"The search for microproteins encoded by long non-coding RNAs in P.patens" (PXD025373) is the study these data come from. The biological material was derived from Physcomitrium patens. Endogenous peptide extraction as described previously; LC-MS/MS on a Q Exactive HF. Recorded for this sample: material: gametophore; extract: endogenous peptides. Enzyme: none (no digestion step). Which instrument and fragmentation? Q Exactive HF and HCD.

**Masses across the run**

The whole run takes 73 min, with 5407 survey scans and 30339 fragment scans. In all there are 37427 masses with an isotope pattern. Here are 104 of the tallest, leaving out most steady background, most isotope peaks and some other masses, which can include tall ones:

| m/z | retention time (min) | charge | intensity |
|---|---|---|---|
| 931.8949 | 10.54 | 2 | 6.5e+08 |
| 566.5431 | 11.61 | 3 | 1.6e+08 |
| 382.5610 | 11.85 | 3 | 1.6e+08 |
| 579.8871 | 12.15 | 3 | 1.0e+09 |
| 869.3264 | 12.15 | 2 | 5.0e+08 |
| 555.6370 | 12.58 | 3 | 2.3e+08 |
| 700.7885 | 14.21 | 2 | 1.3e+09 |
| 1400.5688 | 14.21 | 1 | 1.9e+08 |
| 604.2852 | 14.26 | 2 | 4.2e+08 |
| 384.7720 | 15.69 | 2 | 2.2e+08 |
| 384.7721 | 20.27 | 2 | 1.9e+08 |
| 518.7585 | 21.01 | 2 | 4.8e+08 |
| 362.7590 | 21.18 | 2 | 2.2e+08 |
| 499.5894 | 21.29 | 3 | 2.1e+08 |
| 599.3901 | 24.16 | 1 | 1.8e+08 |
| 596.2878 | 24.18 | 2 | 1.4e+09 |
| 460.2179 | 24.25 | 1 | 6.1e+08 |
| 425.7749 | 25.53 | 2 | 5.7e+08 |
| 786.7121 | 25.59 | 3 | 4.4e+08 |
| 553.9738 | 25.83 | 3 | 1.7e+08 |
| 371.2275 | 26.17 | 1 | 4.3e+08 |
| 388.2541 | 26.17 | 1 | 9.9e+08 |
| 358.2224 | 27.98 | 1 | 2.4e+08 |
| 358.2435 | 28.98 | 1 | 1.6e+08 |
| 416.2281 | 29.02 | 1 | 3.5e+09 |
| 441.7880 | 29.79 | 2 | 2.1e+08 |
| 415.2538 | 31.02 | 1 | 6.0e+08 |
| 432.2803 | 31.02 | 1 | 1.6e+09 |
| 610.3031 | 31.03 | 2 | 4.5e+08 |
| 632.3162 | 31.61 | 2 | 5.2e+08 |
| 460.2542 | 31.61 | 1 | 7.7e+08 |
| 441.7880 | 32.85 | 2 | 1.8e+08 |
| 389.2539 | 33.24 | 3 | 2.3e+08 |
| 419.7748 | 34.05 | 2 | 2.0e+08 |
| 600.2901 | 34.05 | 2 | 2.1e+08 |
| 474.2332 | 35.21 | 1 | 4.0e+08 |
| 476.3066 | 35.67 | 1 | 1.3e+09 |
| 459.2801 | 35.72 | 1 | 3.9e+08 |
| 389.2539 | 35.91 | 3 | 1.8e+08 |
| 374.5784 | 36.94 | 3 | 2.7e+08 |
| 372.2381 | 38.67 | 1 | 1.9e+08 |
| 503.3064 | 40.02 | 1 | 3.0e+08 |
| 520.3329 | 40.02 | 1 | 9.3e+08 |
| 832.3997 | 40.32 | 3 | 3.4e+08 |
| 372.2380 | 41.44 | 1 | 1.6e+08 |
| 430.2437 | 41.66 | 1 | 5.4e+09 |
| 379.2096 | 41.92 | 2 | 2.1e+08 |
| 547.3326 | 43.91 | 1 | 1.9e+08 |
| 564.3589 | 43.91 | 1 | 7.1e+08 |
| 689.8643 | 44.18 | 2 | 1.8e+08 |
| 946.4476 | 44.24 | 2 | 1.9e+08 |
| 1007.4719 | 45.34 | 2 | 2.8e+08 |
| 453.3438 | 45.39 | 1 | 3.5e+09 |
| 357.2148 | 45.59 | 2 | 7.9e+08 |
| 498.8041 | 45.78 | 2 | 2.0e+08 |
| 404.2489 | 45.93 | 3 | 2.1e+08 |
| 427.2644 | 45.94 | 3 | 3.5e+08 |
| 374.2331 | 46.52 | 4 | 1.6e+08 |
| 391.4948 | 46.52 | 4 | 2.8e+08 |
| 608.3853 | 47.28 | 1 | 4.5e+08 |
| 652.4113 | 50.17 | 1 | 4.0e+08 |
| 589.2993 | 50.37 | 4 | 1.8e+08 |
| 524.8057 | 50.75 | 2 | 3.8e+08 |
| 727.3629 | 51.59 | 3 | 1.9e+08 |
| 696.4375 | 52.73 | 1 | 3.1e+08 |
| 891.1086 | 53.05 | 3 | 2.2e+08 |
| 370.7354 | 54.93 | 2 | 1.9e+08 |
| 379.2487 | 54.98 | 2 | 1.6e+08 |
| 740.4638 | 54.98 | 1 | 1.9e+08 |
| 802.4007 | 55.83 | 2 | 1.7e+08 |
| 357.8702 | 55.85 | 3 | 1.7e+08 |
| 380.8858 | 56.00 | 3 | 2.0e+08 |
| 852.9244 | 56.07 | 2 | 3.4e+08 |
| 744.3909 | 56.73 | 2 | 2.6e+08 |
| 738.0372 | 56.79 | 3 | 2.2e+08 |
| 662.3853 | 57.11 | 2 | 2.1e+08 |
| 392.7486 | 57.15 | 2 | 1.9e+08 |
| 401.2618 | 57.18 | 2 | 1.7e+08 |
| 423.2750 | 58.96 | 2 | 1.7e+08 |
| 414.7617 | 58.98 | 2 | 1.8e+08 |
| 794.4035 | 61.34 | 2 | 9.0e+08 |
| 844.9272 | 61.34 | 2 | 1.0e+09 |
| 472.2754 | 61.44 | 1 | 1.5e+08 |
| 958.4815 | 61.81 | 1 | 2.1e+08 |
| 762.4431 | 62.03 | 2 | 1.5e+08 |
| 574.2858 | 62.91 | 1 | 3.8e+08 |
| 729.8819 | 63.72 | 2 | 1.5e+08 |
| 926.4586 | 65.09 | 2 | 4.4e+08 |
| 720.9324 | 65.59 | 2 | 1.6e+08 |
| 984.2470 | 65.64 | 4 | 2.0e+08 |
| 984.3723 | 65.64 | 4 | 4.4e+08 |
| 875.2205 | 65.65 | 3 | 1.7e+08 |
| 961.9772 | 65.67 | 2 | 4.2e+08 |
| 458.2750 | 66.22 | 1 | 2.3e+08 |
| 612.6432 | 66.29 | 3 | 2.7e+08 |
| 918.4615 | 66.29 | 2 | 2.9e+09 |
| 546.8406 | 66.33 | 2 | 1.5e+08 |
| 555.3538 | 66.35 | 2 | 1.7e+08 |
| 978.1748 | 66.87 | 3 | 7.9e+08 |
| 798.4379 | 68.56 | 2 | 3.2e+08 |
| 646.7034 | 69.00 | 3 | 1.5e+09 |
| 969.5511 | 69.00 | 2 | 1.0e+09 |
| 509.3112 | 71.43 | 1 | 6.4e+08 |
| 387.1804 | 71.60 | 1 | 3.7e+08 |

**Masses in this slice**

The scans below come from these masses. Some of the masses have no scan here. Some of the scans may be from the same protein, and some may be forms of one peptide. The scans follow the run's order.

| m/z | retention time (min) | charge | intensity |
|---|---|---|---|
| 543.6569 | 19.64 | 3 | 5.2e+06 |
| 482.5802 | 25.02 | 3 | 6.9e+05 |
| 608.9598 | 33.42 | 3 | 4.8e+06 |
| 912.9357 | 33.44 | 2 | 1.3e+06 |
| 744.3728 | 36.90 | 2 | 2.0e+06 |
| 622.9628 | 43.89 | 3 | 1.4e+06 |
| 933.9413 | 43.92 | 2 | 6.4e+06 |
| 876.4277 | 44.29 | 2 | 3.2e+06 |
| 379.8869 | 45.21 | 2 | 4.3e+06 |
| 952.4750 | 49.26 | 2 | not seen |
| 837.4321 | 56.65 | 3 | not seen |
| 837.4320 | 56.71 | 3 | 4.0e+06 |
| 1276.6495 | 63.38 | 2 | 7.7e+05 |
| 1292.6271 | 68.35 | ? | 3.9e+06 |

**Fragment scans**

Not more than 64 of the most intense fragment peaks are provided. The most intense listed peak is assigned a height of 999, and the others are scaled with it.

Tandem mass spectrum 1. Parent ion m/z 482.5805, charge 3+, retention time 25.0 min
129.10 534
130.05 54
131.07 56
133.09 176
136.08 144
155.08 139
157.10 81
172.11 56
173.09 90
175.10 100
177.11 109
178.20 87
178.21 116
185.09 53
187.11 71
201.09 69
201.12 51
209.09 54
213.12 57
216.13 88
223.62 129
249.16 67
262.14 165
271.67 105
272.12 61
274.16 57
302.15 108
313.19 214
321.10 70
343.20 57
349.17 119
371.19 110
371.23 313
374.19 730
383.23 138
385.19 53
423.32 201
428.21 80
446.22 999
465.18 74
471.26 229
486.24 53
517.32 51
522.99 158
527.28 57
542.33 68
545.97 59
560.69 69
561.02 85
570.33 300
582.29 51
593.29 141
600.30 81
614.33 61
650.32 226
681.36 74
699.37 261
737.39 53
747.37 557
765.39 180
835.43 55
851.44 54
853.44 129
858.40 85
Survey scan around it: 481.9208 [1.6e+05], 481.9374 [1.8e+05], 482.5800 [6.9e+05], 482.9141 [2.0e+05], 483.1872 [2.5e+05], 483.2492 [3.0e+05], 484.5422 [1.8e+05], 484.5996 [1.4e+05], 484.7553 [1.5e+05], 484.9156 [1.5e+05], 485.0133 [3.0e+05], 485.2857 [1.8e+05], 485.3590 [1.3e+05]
Suggested sequence: AKDVGVEPGFPSKD
P(correct): 98%
Source protein: Aquaporin PIP 2 (Q5QHR1)
Peaks accounted for:
446.22	y4
374.19	y7++
747.37	y7
129.10	int(VG-CO)
570.33	b6
699.37	b7
471.26	b5
650.32	y6
313.19	int(PSK)
262.14	y2
593.29	y5
155.08	int(PG)
223.62	y4++
853.44	b9
349.17	y3
371.19	int(DVGV)
302.15	int(PGF)
216.13	int(SK)
858.40	y8-H2O
157.10	int(VG)
428.21	y4-H2O
681.36	b7-H2O
542.33	a6
272.12	int(DVG)
614.33	int(PGFPSK)
343.20	int(KDV)
835.43	b9-H2O
486.24	int(PGFPS)
185.09	int(PS)

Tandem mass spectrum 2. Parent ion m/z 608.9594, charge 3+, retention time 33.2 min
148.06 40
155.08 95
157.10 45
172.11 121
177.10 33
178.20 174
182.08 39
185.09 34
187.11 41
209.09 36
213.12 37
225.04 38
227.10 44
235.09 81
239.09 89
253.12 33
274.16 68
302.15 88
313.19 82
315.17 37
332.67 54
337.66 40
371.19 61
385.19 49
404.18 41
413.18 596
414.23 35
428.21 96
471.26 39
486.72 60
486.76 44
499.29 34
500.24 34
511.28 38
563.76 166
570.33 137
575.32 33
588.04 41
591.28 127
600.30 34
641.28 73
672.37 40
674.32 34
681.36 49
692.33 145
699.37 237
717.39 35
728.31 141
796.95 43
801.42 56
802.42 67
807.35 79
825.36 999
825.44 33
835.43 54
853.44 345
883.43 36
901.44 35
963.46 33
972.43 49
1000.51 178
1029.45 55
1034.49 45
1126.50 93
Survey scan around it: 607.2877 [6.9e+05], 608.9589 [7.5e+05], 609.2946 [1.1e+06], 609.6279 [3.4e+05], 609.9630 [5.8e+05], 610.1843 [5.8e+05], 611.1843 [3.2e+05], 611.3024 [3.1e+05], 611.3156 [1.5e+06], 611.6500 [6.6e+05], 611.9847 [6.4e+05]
Compared with scan 1, the neutral mass is about 379.14 Da heavier. Recurring here: that scan's b5, b6, b7 and b9. Shifted by that mass, divided by the ion's charge: that scan's y2 to 641.28 (y5 here), y3 to 728.31 (y6 here), y4 to 825.36 (y7 here), y4++ to 413.18 (y7++ here), y5 to 972.43 (y8 here).
Suggested sequence: AKDVGVEPGFPSKDYTD
P(correct): 99%
Source protein: Aquaporin PIP 2 (Q5QHR1)
Peaks accounted for:
825.36	y7
413.18	y7++
853.44	b9
699.37	b7
1000.51	b10
563.76	y10++
692.33	int(PSKDYT)
728.31	y6
570.33	b6
591.28	int(PSKDY)
428.21	int(PSKD)
155.08	int(PG)
1126.50	y10
302.15	int(PGF)
313.19	int(PSK)
235.09	y2
807.35	y7-H2O
641.28	y5
371.19	int(DVGV)
486.72	y8++
1029.45	y9
835.43	b9-H2O
681.36	b7-H2O
972.43	y8
157.10	int(VG)
227.10	int(EP)
404.18	y7-H2O++
471.26	b5
315.17	b3
209.09	int(EP-H2O)
414.23	b4
185.09	int(PS)

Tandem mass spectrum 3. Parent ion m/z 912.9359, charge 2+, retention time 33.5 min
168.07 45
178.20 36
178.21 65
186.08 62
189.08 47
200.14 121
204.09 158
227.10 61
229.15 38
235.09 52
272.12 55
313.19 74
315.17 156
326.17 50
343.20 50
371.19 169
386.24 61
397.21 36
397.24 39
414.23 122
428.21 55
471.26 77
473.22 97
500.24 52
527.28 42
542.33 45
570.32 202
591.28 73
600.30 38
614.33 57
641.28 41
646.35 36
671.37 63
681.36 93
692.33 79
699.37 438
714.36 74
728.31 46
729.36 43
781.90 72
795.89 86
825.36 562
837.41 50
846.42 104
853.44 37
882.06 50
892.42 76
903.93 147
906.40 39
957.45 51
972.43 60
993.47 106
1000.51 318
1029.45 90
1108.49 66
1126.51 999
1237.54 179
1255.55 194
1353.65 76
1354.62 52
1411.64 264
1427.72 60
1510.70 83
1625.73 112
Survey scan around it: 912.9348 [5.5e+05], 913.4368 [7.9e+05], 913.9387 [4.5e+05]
The same neutral mass as scan 2, in a different charge state and at about the same time. Shared peaks include scan 2's b10, y2, y5, y6, y7, y8, y9 and y10.
Suggested sequence: AKDVGVEPGFPSKDYTD
P(correct): 99%
Source protein: Aquaporin PIP 2 (Q5QHR1)
Peaks accounted for:
1126.51	y10
825.36	y7
699.37	b7
1000.51	b10
1411.64	y13
570.32	b6
1255.55	y11
1237.54	y11-H2O
371.19	int(DVGV)
315.17	b3
903.93	parent-H2O++
414.23	b4
200.14	b2
1625.73	y15
846.42	b16++
681.36	b7-H2O
1029.45	y9
795.89	b15++
1510.70	y14
692.33	int(PSKDYT)
471.26	b5
714.36	b14++
313.19	int(PSK)
591.28	int(PSKDY)
1108.49	y10-H2O
671.37	a7
386.24	a4
227.10	int(EP)
1427.72	b14
972.43	y8
614.33	int(PGFPSK)
272.12	int(DVG)
428.21	int(PSKD)
235.09	y2
1354.62	y12
343.20	int(KDV)
326.17	int(VEP)
837.41	b16-H2O++
728.31	y6
542.33	a6
641.28	y5
853.44	b9
397.21	b4-NH3

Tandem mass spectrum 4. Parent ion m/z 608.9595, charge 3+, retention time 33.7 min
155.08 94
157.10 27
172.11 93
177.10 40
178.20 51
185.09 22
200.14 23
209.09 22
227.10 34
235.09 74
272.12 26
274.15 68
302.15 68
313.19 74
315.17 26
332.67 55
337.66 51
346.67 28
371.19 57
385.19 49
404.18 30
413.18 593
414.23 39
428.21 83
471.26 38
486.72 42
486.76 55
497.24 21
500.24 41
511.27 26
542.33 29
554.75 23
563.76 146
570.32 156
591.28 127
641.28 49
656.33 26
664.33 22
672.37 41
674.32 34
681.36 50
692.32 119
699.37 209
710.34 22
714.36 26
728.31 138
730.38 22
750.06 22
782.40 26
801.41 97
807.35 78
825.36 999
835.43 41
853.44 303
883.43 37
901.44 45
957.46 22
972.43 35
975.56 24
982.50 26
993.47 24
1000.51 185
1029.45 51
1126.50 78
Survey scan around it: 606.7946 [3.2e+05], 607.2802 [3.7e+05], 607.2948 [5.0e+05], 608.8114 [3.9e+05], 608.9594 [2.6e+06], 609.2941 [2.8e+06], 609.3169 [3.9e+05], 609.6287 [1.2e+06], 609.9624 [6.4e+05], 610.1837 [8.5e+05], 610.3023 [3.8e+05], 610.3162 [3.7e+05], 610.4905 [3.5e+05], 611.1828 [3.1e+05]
Same precursor as scan 2 and at about the same time. The peaks in common include scan 2's y6, y7, y7++, y8, y8++, y9, y10 and y10++.
Suggested sequence: AKDVGVEPGFPSKDYTD
P(correct): 99%
Source protein: Aquaporin PIP 2 (Q5QHR1)
Peaks accounted for:
825.36	y7
413.18	y7++
853.44	b9
699.37	b7
1000.51	b10
570.32	b6
563.76	y10++
728.31	y6
591.28	int(PSKDY)
692.32	int(PSKDYT)
155.08	int(PG)
428.21	int(PSKD)
807.35	y7-H2O
1126.50	y10
313.19	int(PSK)
235.09	y2
302.15	int(PGF)
371.19	int(DVGV)
1029.45	y9
681.36	b7-H2O
641.28	y5
486.72	y8++
835.43	b9-H2O
414.23	b4
471.26	b5
972.43	y8
227.10	int(EP)
404.18	y7-H2O++
542.33	a6
157.10	int(VG)
272.12	int(DVG)
315.17	b3
714.36	b14++
982.50	b10-H2O
200.14	b2
554.75	y10-H2O++
209.09	int(EP-H2O)
185.09	int(PS)

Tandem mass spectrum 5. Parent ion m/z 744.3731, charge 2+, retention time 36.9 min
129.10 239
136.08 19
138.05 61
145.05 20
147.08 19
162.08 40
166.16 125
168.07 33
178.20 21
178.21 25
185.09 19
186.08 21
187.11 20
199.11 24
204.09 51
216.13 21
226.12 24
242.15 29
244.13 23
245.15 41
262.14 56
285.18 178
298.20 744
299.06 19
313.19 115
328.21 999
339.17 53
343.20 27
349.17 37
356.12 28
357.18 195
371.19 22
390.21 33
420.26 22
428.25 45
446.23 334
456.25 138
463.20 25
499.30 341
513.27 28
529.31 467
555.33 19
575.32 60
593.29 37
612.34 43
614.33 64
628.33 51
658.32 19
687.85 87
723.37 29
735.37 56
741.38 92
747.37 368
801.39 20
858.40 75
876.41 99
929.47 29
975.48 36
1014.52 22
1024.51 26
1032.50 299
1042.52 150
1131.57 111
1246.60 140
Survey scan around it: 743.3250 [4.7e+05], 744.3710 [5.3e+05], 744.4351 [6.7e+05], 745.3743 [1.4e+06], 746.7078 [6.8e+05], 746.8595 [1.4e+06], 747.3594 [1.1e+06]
Against scan 1, this peptide measures about 42.01 Da heavier. The peaks in common include scan 1's y2, y3, y4, y5 and y7. Shifted by that mass: that scan's b5 to 513.27, b6 to 612.34, b7 to 741.38.
Suggested sequence: [+42.0106]-AKDVGVEPGFPSKD
P(correct): 99%
Source protein: Aquaporin PIP 2 (Q5QHR1)
Peaks accounted for:
747.37	y7
446.23	y4
1032.50	y10
357.18	b3
1042.52	b10
1246.60	y12
456.25	b4
313.19	int(PSK)
1131.57	y11
876.41	y8
741.38	b7
687.85	y13++
858.40	y8-H2O
614.33	int(PGFPSK)
262.14	y2
735.37	parent-H2O++
339.17	b3-H2O
428.25	a4
612.34	b6
593.29	y5
349.17	y3
975.48	y9
242.15	b2
723.37	b7-H2O
513.27	b5
343.20	int(KDV)
1024.51	b10-H2O
244.13	y2-H2O
1014.52	a10
371.19	b7++

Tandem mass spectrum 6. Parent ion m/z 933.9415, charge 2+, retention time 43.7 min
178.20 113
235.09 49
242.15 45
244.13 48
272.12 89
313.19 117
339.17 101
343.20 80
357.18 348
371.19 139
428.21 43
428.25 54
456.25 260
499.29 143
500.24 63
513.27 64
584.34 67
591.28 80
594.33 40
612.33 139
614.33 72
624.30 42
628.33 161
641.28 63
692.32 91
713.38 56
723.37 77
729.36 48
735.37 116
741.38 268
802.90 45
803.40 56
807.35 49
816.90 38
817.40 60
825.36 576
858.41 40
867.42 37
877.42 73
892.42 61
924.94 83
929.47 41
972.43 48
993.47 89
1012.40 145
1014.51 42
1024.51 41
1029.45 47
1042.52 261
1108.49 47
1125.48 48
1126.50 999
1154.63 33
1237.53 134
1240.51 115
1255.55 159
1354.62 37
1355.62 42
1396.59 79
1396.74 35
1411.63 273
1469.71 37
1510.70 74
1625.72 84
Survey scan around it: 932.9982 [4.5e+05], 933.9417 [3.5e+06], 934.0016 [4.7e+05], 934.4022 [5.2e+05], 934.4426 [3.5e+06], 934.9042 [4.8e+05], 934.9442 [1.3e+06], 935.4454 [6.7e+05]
Against scan 3, this peptide measures about 42.01 Da heavier. Recurring here: that scan's y8, y9, y10, y11, y12, y13, y14 and y15. Moved by the same mass: that scan's b2 to 242.15, b3 to 357.18, b4 to 456.25, b5 to 513.27, b6 to 612.33.
Suggested sequence: [+42.0106]-AKDVGVEPGFPSKDYTD
P(correct): 99%
Source protein: Aquaporin PIP 2 (Q5QHR1)
Peaks accounted for:
1126.50	y10
825.36	y7
357.18	b3
1411.63	y13
741.38	b7
1042.52	b10
456.25	b4
1255.55	y11
371.19	int(DVGV)
612.33	b6
1237.53	y11-H2O
313.19	int(PSK)
735.37	b14++
339.17	b3-H2O
692.32	int(PSKDYT)
272.12	int(DVG)
1625.72	y15
924.94	parent-H2O++
591.28	int(PSKDY)
343.20	int(KDV)
723.37	b7-H2O
1510.70	y14
877.42	y16++
614.33	int(PGFPSK)
584.34	a6
513.27	b5
641.28	y5
817.40	b15++ iso1
713.38	a7
428.25	a4
235.09	y2
807.35	y7-H2O
972.43	y8
244.13	int(KD)
1029.45	y9
1108.49	y10-H2O
242.15	b2
428.21	int(PSKD)
1355.62	y12 iso1
1024.51	b10-H2O
594.33	b6-H2O
816.90	b15++
1469.71	b14
867.42	b16++
1354.62	y12

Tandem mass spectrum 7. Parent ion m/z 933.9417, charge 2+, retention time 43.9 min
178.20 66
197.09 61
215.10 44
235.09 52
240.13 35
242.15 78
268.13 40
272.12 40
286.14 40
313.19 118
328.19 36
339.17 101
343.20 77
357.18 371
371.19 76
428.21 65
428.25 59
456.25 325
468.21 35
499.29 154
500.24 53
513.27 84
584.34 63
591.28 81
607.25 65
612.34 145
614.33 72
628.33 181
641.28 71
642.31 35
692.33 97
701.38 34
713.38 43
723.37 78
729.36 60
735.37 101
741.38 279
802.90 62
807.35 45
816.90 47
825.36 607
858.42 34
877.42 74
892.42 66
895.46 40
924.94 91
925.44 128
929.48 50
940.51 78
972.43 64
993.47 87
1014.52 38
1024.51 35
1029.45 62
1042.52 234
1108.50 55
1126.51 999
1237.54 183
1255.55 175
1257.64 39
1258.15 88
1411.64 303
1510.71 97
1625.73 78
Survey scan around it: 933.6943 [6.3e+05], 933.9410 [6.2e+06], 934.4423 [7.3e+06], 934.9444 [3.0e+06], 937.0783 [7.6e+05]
The same precursor as scan 6 and at about the same time. The peaks in common include scan 6's y8, y9, y10, y11, y13, y14, y15 and y16++.
Suggested sequence: [+42.0106]-AKDVGVEPGFPSKDYTD
P(correct): 99%
Source protein: Aquaporin PIP 2 (Q5QHR1)
Peaks accounted for:
1126.51	y10
825.36	y7
357.18	b3
456.25	b4
1411.64	y13
741.38	b7
1042.52	b10
1237.54	y11-H2O
1255.55	y11
612.34	b6
925.44	parent-H2O++ iso1
313.19	int(PSK)
735.37	b14++
339.17	b3-H2O
1510.71	y14
692.33	int(PSKDYT)
924.94	parent-H2O++
513.27	b5
591.28	int(PSKDY)
723.37	b7-H2O
1625.73	y15
242.15	b2
343.20	int(KDV)
371.19	int(DVGV)
877.42	y16++
614.33	int(PGFPSK)
641.28	y5
428.21	int(PSKD)
972.43	y8
584.34	a6
1029.45	y9
428.25	a4
1108.50	y10-H2O
235.09	y2
816.90	b15++
807.35	y7-H2O
215.10	int(DV)
713.38	a7
268.13	int(GVE-H2O)
272.12	int(DVG)
895.46	b9
286.14	int(GVE)
1024.51	b10-H2O
858.42	b16-H2O++

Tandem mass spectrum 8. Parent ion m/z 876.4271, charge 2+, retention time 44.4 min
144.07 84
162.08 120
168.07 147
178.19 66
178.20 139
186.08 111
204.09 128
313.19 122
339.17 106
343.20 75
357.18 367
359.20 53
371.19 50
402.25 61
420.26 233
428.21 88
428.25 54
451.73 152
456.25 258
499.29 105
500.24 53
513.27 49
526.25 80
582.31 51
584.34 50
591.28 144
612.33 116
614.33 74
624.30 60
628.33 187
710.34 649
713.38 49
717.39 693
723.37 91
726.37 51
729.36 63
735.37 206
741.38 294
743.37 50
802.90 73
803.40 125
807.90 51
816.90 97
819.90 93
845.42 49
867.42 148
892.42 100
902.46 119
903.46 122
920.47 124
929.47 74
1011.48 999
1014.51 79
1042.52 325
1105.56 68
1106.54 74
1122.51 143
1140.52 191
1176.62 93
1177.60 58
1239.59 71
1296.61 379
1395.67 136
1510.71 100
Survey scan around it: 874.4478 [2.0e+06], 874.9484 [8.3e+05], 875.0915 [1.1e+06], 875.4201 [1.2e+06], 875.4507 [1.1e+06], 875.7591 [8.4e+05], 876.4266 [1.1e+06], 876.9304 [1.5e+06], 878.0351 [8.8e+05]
Relative to scan 6, the neutral mass is about 115.03 Da lighter. Shared peaks include scan 6's b3, b4, b5, b6, b7, b10, b14++ and b15++. Moved by the same mass: scan 6's y5 to 526.25 (y4 here), y7 to 710.34 (y6 here), y10 to 1011.48 (y9 here), y11 to 1140.52 (y10 here), y12 to 1239.59 (y11 here).
Suggested sequence: [+42.0106]-AKDVGVEPGFPSKDYT
P(correct): 99%
Source protein: Aquaporin PIP 2 (Q5QHR1)
Peaks accounted for:
1011.48	y9
710.34	y6
1296.61	y12
357.18	b3
1042.52	b10
741.38	b7
456.25	b4
735.37	b14++
1140.52	y10
867.42	parent-H2O++
591.28	int(PSKDY)
1122.51	y10-H2O
1395.67	y13
313.19	int(PSK)
612.33	b6
339.17	b3-H2O
1510.71	y14
816.90	b15++
819.90	y15++
723.37	b7-H2O
428.21	int(PSKD)
526.25	y4
343.20	int(KDV)
614.33	int(PGFPSK)
1239.59	y11
428.25	a4
726.37	b14-H2O++
807.90	b15-H2O++
371.19	int(DVGV)
584.34	a6
713.38	a7
513.27	b5

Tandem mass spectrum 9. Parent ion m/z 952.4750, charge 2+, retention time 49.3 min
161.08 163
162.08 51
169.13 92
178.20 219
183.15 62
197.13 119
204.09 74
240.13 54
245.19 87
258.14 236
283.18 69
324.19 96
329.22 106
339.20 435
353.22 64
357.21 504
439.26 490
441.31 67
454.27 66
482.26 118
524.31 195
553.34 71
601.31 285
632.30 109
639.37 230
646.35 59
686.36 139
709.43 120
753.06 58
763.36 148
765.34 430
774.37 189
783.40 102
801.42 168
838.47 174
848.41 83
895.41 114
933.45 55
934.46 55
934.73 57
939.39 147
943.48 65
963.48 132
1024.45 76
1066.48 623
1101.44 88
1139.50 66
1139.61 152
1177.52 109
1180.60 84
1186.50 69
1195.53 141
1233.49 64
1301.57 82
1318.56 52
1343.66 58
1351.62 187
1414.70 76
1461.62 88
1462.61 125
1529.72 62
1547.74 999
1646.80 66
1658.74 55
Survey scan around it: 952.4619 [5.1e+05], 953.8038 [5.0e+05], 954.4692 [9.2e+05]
Suggested sequence: [+42.0106]-SKVPVGVEPGFPGKDYAD
P(correct): 90%
Source protein: a variant or close relative of Aquaporin PIP 2 (Q5QHR1)
Peaks accounted for:
1547.74	y15
1066.48	y10
357.21	b3
339.20	b3-H2O
765.34	y7
258.14	b2
774.37	y15++
1351.62	y13
838.47	b8
1139.61	b11
1195.53	y11
709.43	b7
197.13	int(VP)
482.26	int(PVGVE)
632.30	int(PGKDYA)
1177.52	y11-H2O
329.22	a3
169.13	int(VP-CO)
553.34	b5
283.18	int(PGK)
454.27	b4
1646.80	y16
353.22	int(VPVG)
1529.72	y15-H2O
240.13	b2-H2O

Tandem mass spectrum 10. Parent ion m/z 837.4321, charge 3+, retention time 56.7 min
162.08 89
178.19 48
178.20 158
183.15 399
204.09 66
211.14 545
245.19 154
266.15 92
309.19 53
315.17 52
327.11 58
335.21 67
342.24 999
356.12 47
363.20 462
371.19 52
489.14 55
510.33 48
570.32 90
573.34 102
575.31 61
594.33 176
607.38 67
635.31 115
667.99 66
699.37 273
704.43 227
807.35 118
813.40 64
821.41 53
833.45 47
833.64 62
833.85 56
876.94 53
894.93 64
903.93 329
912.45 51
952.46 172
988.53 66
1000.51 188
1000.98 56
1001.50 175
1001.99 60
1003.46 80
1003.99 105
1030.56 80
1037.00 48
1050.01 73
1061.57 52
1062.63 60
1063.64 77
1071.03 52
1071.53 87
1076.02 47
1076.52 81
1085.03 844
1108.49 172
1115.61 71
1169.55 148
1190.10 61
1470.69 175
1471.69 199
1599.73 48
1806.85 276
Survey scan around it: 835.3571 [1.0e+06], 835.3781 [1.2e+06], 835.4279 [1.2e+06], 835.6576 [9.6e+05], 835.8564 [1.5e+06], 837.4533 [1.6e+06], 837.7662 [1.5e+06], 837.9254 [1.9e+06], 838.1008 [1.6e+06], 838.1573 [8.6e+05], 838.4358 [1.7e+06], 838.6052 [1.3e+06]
Relative to scan 3, the neutral mass is about 685.42 Da heavier. The peaks in common include that scan's b3, b6, b7 and b10.
Suggested sequence: AKDVGVEPGFPSKDYTDPPPAPLI
P(correct): 90%
Source protein: Aquaporin PIP 2 (Q5QHR1)
Peaks accounted for:
342.24	y3
1085.03	b21++
211.14	int(PL)
363.20	int(PPPA)
183.15	int(PL-CO)
903.93	b17++
1806.85	b17
699.37	b7
704.43	y7
1000.51	b10
952.46	b18++
245.19	y2
573.34	int(PPPAPL)
266.15	int(PPA)
570.32	b6
1076.52	b21-NH3++
607.38	y6
894.93	b17-H2O++
1190.10	b23++
1000.98	b19++
315.17	b3
371.19	int(DVGV)
510.33	y5
1076.02	b21-H2O++

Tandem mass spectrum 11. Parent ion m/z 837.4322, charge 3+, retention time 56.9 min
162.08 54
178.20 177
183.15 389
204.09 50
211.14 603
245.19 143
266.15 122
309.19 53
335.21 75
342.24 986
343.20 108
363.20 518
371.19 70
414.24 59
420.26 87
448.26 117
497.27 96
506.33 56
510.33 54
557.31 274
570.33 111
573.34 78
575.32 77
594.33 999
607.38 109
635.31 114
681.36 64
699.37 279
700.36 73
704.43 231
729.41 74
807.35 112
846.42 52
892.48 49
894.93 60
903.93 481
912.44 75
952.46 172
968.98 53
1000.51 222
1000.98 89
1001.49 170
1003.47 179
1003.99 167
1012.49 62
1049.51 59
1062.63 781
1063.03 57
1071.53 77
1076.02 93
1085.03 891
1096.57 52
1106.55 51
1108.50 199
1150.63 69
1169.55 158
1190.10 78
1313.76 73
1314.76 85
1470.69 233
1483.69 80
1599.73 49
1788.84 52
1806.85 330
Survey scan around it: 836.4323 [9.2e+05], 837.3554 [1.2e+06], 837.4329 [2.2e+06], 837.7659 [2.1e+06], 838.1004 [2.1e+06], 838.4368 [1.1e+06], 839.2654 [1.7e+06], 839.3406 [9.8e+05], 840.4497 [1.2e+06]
Same precursor as scan 10 and at about the same time. The peaks in common include that scan's b19++, b21++, b23++, y2, y3, y5, y6 and y7.
Suggested sequence: AKDVGVEPGFPSKDYTDPPPAPLI
P(correct): 99%
Source protein: Aquaporin PIP 2 (Q5QHR1)
Peaks accounted for:
342.24	y3
1085.03	b21++
363.20	int(PPPA)
903.93	b17++
1806.85	b17
699.37	b7
704.43	y7
1000.51	b10
952.46	b18++
245.19	y2
266.15	int(PPA)
570.33	b6
607.38	y6
343.20	int(KDV)
1076.02	b21-H2O++
1000.98	b19++
573.34	int(PPPAPL)
1190.10	b23++
371.19	int(DVGV)
681.36	b7-H2O
894.93	b17-H2O++
414.24	b4
1049.51	b20++
510.33	y5
846.42	b16++
1788.84	b17-H2O

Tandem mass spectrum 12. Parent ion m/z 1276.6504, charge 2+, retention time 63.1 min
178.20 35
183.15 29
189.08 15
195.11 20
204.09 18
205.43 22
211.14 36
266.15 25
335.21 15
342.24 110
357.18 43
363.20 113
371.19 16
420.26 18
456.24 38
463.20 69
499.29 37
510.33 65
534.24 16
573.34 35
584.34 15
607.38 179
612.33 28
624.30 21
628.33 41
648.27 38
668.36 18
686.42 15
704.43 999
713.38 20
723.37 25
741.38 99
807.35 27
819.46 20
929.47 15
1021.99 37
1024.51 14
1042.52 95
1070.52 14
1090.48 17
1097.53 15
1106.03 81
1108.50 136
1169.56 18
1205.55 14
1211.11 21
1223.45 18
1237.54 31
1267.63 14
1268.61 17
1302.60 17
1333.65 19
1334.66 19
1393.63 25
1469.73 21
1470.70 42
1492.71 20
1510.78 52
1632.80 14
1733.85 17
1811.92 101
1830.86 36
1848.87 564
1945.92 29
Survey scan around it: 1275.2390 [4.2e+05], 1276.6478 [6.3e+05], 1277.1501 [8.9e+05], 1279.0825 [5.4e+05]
Compared with scan 11, this peptide measures about 42.01 Da heavier. Shared peaks include scan 11's y3, y5, y6 and y7. Shifted by that mass: scan 11's b4 to 456.24, b6 to 612.33, b7 to 741.38, b10 to 1042.52, b17 to 1848.87.
Suggested sequence: [+42.0106]-AKDVGVEPGFPSKDYTDPPPAPLI
P(correct): 99%
Source protein: Aquaporin PIP 2 (Q5QHR1)
Peaks accounted for:
704.43	y7
1848.87	b17
607.38	y6
363.20	int(PPPA)
342.24	y3
1811.92	y17
741.38	b7
1042.52	b10
1106.03	b21++
510.33	y5
1510.78	y14
357.18	b3
456.24	b4
1021.99	b19++
211.14	int(PL)
1830.86	b17-H2O
573.34	int(PPPAPL)
1945.92	b18
183.15	int(PL-CO)
612.33	b6
723.37	b7-H2O
266.15	int(PPA)
1469.73	b14
1211.11	b23++
195.11	int(PP)
819.46	y8
713.38	a7
1733.85	b16
371.19	int(DVGV)
584.34	a6
1070.52	b20++
1024.51	b10-H2O
1632.80	b15

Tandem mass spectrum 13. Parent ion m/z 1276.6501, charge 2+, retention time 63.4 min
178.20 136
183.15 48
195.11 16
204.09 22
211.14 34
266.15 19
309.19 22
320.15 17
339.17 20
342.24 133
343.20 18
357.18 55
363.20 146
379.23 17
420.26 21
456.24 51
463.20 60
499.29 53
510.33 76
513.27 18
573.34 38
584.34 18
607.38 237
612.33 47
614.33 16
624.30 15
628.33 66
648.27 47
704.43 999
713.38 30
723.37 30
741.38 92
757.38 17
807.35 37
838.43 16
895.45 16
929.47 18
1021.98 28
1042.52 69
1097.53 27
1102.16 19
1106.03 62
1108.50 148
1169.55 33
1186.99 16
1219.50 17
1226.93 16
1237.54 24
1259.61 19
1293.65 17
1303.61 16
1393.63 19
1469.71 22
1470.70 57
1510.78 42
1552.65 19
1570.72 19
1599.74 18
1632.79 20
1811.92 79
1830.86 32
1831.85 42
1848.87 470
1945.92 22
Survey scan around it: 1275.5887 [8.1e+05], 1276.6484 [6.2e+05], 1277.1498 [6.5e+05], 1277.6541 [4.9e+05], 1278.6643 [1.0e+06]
The same precursor as scan 12 and at about the same time. Shared peaks include that scan's b19++, b21++, y3, y5, y6, y7, y14 and y17.
Suggested sequence: [+42.0106]-AKDVGVEPGFPSKDYTDPPPAPLI
P(correct): 99%
Source protein: Aquaporin PIP 2 (Q5QHR1)
Peaks accounted for:
704.43	y7
1848.87	b17
607.38	y6
363.20	int(PPPA)
342.24	y3
741.38	b7
1811.92	y17
510.33	y5
1042.52	b10
1106.03	b21++
357.18	b3
456.24	b4
183.15	int(PL-CO)
612.33	b6
1510.78	y14
1831.85	b17-NH3
573.34	int(PPPAPL)
211.14	int(PL)
1830.86	b17-H2O
723.37	b7-H2O
713.38	a7
1021.98	b19++
1097.53	b21-NH3++
1469.71	b14
1945.92	b18
339.17	b3-H2O
1632.79	b15
266.15	int(PPA)
343.20	int(KDV)
584.34	a6
513.27	b5
379.23	int(PAPL)
195.11	int(PP)
838.43	b8
614.33	int(PGFPSK)
895.45	b9

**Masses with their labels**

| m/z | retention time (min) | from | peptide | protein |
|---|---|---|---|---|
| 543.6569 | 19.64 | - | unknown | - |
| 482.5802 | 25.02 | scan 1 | AKDVGVEPGFPSKD | Aquaporin PIP 2 (Q5QHR1) |
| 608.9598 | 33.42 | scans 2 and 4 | AKDVGVEPGFPSKDYTD | Aquaporin PIP 2 (Q5QHR1) |
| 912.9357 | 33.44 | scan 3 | AKDVGVEPGFPSKDYTD | Aquaporin PIP 2 (Q5QHR1) |
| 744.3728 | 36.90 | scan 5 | [+42.0106]-AKDVGVEPGFPSKD | Aquaporin PIP 2 (Q5QHR1) |
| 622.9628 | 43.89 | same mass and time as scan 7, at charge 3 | [+42.0106]-AKDVGVEPGFPSKDYTD | Aquaporin PIP 2 (Q5QHR1) |
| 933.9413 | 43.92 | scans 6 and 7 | [+42.0106]-AKDVGVEPGFPSKDYTD | Aquaporin PIP 2 (Q5QHR1) |
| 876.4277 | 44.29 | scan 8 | [+42.0106]-AKDVGVEPGFPSKDYT | Aquaporin PIP 2 (Q5QHR1) |
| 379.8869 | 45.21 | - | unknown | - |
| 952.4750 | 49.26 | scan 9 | [+42.0106]-SKVPVGVEPGFPGKDYAD | a variant or close relative of Aquaporin PIP 2 (Q5QHR1) |
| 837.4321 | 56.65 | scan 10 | AKDVGVEPGFPSKDYTDPPPAPLI | Aquaporin PIP 2 (Q5QHR1) |
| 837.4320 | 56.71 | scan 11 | AKDVGVEPGFPSKDYTDPPPAPLI | Aquaporin PIP 2 (Q5QHR1) |
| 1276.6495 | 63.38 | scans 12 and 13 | [+42.0106]-AKDVGVEPGFPSKDYTDPPPAPLI | Aquaporin PIP 2 (Q5QHR1) |
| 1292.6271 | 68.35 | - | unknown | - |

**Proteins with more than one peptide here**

- Scans 1, 2, 3, 4, 5, 6, 7, 8, 9, 10, 11, 12 and 13: 5 peptides of Aquaporin PIP 2 (Q5QHR1) or of its close relatives.